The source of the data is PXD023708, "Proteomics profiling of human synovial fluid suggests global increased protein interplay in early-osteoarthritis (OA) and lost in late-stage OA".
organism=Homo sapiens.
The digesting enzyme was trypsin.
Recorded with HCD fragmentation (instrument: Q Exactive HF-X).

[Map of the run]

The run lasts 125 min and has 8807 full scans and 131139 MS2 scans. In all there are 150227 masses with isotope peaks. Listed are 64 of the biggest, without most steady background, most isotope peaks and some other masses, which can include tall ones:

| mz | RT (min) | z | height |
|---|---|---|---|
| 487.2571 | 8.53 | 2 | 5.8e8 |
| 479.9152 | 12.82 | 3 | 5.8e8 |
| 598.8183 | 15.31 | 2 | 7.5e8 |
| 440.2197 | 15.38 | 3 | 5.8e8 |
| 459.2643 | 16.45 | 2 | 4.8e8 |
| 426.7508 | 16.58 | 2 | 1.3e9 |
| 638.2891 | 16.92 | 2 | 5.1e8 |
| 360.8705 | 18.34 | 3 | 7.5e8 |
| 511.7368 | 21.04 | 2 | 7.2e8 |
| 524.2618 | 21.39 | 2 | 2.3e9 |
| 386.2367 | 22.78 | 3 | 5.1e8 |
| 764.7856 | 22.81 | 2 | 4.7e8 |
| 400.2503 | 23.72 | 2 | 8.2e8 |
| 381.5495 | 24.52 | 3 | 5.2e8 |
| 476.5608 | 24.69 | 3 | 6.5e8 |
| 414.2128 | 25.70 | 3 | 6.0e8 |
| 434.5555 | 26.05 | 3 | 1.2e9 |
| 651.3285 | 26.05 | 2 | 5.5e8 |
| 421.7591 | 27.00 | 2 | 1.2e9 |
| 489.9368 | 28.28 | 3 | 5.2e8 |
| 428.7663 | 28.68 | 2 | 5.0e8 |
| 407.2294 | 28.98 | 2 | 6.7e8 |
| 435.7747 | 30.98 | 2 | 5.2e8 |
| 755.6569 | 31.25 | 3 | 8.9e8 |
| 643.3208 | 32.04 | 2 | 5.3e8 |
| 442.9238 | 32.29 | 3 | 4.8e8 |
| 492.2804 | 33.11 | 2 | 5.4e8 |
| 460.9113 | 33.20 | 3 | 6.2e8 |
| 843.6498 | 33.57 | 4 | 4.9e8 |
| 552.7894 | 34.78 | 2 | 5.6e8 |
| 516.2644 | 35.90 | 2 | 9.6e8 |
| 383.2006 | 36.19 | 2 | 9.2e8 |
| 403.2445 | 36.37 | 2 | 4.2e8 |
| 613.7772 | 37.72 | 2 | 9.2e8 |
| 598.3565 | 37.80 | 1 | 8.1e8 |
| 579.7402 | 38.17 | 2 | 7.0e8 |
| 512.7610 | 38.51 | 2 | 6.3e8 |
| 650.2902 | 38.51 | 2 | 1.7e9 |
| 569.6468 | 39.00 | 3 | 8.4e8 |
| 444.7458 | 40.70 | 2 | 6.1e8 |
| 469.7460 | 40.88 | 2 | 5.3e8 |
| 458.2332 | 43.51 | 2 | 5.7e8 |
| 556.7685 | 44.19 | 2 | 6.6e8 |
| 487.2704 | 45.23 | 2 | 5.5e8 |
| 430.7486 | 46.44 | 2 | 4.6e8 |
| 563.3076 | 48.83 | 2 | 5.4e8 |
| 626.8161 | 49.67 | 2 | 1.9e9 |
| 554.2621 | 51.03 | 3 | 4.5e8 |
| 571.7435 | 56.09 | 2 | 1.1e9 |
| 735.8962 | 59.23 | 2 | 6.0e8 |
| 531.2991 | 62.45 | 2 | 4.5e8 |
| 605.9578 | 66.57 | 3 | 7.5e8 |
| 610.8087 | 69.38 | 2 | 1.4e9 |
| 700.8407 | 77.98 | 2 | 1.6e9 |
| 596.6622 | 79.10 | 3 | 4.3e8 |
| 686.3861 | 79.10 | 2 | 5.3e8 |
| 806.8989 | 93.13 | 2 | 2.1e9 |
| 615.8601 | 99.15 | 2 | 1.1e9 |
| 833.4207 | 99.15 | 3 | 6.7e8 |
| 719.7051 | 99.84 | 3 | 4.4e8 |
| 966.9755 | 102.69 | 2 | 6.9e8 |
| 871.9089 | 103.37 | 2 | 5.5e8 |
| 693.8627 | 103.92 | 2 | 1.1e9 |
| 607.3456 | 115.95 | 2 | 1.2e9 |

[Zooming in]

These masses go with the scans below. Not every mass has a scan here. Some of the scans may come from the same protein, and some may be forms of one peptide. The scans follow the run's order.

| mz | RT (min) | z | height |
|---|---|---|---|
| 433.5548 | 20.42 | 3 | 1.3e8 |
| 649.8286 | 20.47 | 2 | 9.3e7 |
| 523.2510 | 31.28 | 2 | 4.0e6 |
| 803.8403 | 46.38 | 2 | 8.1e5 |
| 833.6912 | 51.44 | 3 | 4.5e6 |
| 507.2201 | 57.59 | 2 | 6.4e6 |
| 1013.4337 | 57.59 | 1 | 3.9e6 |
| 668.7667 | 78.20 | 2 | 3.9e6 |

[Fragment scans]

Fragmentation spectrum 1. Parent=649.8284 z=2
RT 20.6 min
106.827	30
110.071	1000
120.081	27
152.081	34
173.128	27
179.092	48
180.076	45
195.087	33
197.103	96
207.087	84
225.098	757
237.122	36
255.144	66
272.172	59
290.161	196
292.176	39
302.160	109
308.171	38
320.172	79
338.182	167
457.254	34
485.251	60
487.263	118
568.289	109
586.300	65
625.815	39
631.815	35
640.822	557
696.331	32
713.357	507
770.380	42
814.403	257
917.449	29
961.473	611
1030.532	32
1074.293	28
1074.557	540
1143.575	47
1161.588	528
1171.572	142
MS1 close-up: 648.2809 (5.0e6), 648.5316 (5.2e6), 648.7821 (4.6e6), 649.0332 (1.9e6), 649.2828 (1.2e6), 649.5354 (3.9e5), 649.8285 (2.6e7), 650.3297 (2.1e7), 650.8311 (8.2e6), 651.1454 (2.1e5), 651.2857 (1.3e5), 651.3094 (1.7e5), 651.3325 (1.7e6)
Annotation: 110.071: immonium H, 120.081: immonium F, 197.103: a2, 207.087: b2-H2O, 225.098: b2, 255.144: y2-NH3, 272.172: y2, 320.172: b3-H2O, 338.182: b3, 457.254: a4, 485.251: b4, 487.263: y4, 568.289: b5-H2O, 586.300: b5, 640.822: precursor-H2O²⁺, 696.331: y6-NH3, 713.357: y6, 814.403: y7, 961.473: y8, 1074.557: y9, 1143.575: y10-H2O, 1161.588: y10
Rank 1: HSIFTPETNPR
Confidence: 99%
Competing matches: none

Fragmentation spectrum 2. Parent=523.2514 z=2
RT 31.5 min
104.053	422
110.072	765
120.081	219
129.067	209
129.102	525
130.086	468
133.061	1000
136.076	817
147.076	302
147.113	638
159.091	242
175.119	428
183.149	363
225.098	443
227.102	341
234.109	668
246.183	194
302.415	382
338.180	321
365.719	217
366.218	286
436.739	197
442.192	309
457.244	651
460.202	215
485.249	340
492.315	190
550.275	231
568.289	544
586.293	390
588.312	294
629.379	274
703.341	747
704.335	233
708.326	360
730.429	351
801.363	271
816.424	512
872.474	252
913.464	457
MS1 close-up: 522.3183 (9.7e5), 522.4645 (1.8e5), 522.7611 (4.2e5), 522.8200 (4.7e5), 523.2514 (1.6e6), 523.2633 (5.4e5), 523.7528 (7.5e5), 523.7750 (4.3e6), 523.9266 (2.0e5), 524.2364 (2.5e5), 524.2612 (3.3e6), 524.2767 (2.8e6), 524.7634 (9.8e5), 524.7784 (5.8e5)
Compared with scan 1, the neutral mass is about 253.15 Da lighter. Recurring here: that scan's b2, b3, b4 and b5. Shifted by that mass: scan 1's y4 to 234.109 (y2 here), y6 to 460.202 (y4 here), y8 to 708.326 (y6 here).
Annotation: 110.072: immonium H, 120.081: immonium F, 133.061: y1, 225.098: b2, 234.109: y2, 338.180: b3, 442.192: y4-H2O, 460.202: y4, 485.249: b4, 568.289: b5-H2O, 586.293: b5, 708.326: y6
Rank 1: HSIFTPETN
Confidence: 99%
Competing matches: none

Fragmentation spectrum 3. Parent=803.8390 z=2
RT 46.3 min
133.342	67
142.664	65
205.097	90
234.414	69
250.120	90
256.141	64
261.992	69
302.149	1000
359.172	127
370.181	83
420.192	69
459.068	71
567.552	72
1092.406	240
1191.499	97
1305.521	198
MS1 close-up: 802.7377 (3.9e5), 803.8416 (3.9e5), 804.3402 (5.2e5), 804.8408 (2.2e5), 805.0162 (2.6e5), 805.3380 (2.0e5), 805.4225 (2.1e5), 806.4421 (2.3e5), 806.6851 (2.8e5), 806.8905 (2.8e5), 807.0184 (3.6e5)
Annotation: 205.097: y1, 250.120: a2, 302.149: y2, 359.172: y3, 1092.406: b9, 1191.499: b10, 1305.521: b12
Rank 1: NYC(+57.02)RNPDGDVGGPW
Confidence: 90%
Competing matches: none

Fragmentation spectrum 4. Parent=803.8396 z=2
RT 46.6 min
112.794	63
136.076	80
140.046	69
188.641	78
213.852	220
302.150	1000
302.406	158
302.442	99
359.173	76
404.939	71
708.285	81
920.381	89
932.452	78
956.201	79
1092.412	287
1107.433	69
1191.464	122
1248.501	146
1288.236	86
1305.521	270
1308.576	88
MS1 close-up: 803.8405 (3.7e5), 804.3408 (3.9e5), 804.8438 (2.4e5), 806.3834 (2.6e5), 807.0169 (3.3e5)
Same precursor as scan 3 and at about the same time. Shared peaks include scan 3's b9, b12, y2 and y3.
Annotation: 136.076: immonium Y, 302.150: y2, 359.173: y3, 708.285: b5, 1092.412: b9, 1191.464: b10, 1248.501: b11, 1305.521: b12
Rank 1: NYC(+57.02)RNPDGDVGGPW
Confidence: 90%
Competing matches: none

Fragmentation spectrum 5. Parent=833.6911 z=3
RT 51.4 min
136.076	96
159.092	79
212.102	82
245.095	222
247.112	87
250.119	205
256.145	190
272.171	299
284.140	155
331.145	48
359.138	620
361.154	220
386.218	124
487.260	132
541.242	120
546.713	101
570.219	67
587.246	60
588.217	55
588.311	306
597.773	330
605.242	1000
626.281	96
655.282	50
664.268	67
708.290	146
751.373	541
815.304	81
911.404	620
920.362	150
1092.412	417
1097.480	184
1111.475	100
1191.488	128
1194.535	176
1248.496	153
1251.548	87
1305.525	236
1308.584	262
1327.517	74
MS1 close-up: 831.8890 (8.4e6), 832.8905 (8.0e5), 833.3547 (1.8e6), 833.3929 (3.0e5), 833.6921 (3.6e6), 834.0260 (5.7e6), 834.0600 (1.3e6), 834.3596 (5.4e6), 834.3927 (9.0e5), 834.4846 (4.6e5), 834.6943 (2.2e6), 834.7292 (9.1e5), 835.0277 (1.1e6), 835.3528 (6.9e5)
Against scan 4, this peptide measures about 892.39 Da heavier. The peaks in common include that scan's b5, b9, b10, b11 and b12. Moved by the same mass: that scan's y2 to 1194.535 (y9 here), y3 to 1251.548 (y10 here).
Annotation: 136.076: immonium Y, 159.092: immonium W, 212.102: int(NP), 250.119: a2, 256.145: int(PW-CO), 272.171: y2, 284.140: int(PW), 386.218: y3, 487.260: y4, 546.713: b9²⁺, 587.246: b10-H2O²⁺, 588.311: y5, 597.773: y9²⁺, 626.281: y10²⁺, 708.290: b5, 751.373: y6, 911.404: y7, 920.362: b7, 1092.412: b9, 1097.480: y8, 1111.475: y19²⁺, 1191.488: b10, 1194.535: y9, 1248.496: b11, 1251.548: y10, 1305.525: b12, 1308.584: y11
Rank 1: NYC(+57.02)RNPDGDVGGPWC(+57.02)YTTNPR
Confidence: 99%
Competing matches: none

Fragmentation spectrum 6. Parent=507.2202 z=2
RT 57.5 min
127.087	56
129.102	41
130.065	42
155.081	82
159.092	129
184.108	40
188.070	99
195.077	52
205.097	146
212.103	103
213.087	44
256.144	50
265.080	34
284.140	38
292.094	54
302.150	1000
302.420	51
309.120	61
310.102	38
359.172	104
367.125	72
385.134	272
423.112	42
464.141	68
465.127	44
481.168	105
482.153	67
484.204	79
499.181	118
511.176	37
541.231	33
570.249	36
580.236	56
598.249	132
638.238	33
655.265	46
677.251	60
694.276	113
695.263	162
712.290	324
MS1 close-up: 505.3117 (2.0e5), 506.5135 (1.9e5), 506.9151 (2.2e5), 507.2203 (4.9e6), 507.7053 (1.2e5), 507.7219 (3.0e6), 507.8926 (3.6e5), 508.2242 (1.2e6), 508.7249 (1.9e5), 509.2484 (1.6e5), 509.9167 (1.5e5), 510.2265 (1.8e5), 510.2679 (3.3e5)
Relative to scan 3, this peptide measures about 593.24 Da lighter. The peaks in common include scan 3's y1, y2 and y3. Moved by the same mass: that scan's b9 to 499.181 (b5 here), b10 to 598.249 (b6 here), b12 to 712.290 (b8 here).
Annotation: 127.087: int(GP-CO), 155.081: int(GP), 159.092: immonium W, 184.108: a2, 195.077: b2-NH3, 205.097: y1, 212.103: b2, 213.087: int(PD), 284.140: y2-H2O, 302.150: y2, 309.120: b3-H2O, 310.102: b3-NH3, 359.172: y3, 367.125: b4-NH3, 385.134: int(PDGD), 481.168: b5-H2O, 482.153: b5-NH3, 484.204: int(PDGDV), 499.181: b5, 570.249: a6, 580.236: b6-H2O, 598.249: b6, 638.238: b7-NH3, 655.265: b7, 694.276: b8-H2O, 695.263: b8-NH3, 712.290: b8
Rank 1: NPDGDVGGPW
Confidence: 99%
Competing matches: none

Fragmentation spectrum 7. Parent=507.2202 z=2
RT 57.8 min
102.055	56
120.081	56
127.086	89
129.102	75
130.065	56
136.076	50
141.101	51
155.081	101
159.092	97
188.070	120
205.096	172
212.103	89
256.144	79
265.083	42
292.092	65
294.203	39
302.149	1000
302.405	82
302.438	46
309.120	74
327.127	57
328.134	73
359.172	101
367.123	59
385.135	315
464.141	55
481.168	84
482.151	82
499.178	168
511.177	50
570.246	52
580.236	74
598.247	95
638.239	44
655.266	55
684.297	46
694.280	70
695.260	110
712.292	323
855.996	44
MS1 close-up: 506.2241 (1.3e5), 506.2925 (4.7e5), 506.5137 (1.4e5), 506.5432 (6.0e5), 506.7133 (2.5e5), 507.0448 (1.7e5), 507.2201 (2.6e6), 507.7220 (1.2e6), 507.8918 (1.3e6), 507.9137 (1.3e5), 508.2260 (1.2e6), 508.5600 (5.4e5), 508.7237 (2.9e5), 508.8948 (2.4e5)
Same precursor as scan 6 and at about the same time. Recurring here: that scan's b2, b5, b6, b7, b8, y1, y2 and y3.
Annotation: 127.086: int(GP-CO), 155.081: int(GP), 159.092: immonium W, 205.096: y1, 212.103: b2, 302.149: y2, 309.120: b3-H2O, 327.127: b3, 359.172: y3, 367.123: b4-NH3, 385.135: int(PDGD), 481.168: b5-H2O, 482.151: b5-NH3, 499.178: b5, 580.236: b6-H2O, 598.247: b6, 638.239: b7-NH3, 655.266: b7, 684.297: a8, 694.280: b8-H2O, 695.260: b8-NH3, 712.292: b8
Rank 1: NPDGDVGGPW
Confidence: 99%
Competing matches: none

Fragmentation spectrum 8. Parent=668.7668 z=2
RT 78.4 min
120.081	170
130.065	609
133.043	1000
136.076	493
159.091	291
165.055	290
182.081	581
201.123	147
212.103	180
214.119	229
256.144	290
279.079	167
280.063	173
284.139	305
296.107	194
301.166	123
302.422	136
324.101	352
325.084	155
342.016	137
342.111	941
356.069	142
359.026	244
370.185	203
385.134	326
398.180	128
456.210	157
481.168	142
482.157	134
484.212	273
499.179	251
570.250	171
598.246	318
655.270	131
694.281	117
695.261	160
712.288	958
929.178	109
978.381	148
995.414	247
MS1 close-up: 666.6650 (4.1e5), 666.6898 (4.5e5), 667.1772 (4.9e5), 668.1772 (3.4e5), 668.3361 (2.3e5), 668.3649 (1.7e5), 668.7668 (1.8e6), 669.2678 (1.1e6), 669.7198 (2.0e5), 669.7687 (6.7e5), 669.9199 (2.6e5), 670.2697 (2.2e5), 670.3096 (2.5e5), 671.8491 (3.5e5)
Against scan 6, this peptide measures about 323.09 Da heavier. Shared peaks include scan 6's b2, b5, b6, b7 and b8.
Annotation: 133.043: immonium C(cam), 136.076: immonium Y, 159.091: immonium W, 182.081: y1, 212.103: b2, 214.119: int(VGG), 256.144: int(PW-CO), 284.139: int(PW), 324.101: y2-H2O, 342.111: y2, 385.134: int(PDGD), 398.180: int(GGPW), 481.168: b5-H2O, 482.157: b5-NH3, 499.179: b5, 570.250: a6, 598.246: b6, 655.270: b7, 694.281: b8-H2O, 695.261: b8-NH3, 712.288: b8, 995.414: b10
Rank 1: NPDGDVGGPWC(+57.02)Y
Confidence: 99%
Competing matches: none

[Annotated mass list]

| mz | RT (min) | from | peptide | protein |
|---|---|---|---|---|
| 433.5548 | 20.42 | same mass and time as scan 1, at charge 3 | HSIFTPETNPR | PLG |
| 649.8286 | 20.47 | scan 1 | HSIFTPETNPR | PLG |
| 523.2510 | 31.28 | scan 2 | HSIFTPETN | PLG |
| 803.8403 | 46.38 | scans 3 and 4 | NYC(+57.02)RNPDGDVGGPW | PLG |
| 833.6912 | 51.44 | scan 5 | NYC(+57.02)RNPDGDVGGPWC(+57.02)YTTNPR | PLG |
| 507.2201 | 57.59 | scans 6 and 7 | NPDGDVGGPW | PLG |
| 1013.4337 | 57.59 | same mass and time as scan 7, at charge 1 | NPDGDVGGPW | PLG |
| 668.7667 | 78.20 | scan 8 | NPDGDVGGPWC(+57.02)Y | PLG |

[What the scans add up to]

- Scans 1, 2, 3, 4, 5, 6, 7 and 8: 6 peptides of Plasminogen (PLG, P00747). These scans cover residues 513-523 and 529-549 of its 810 residues.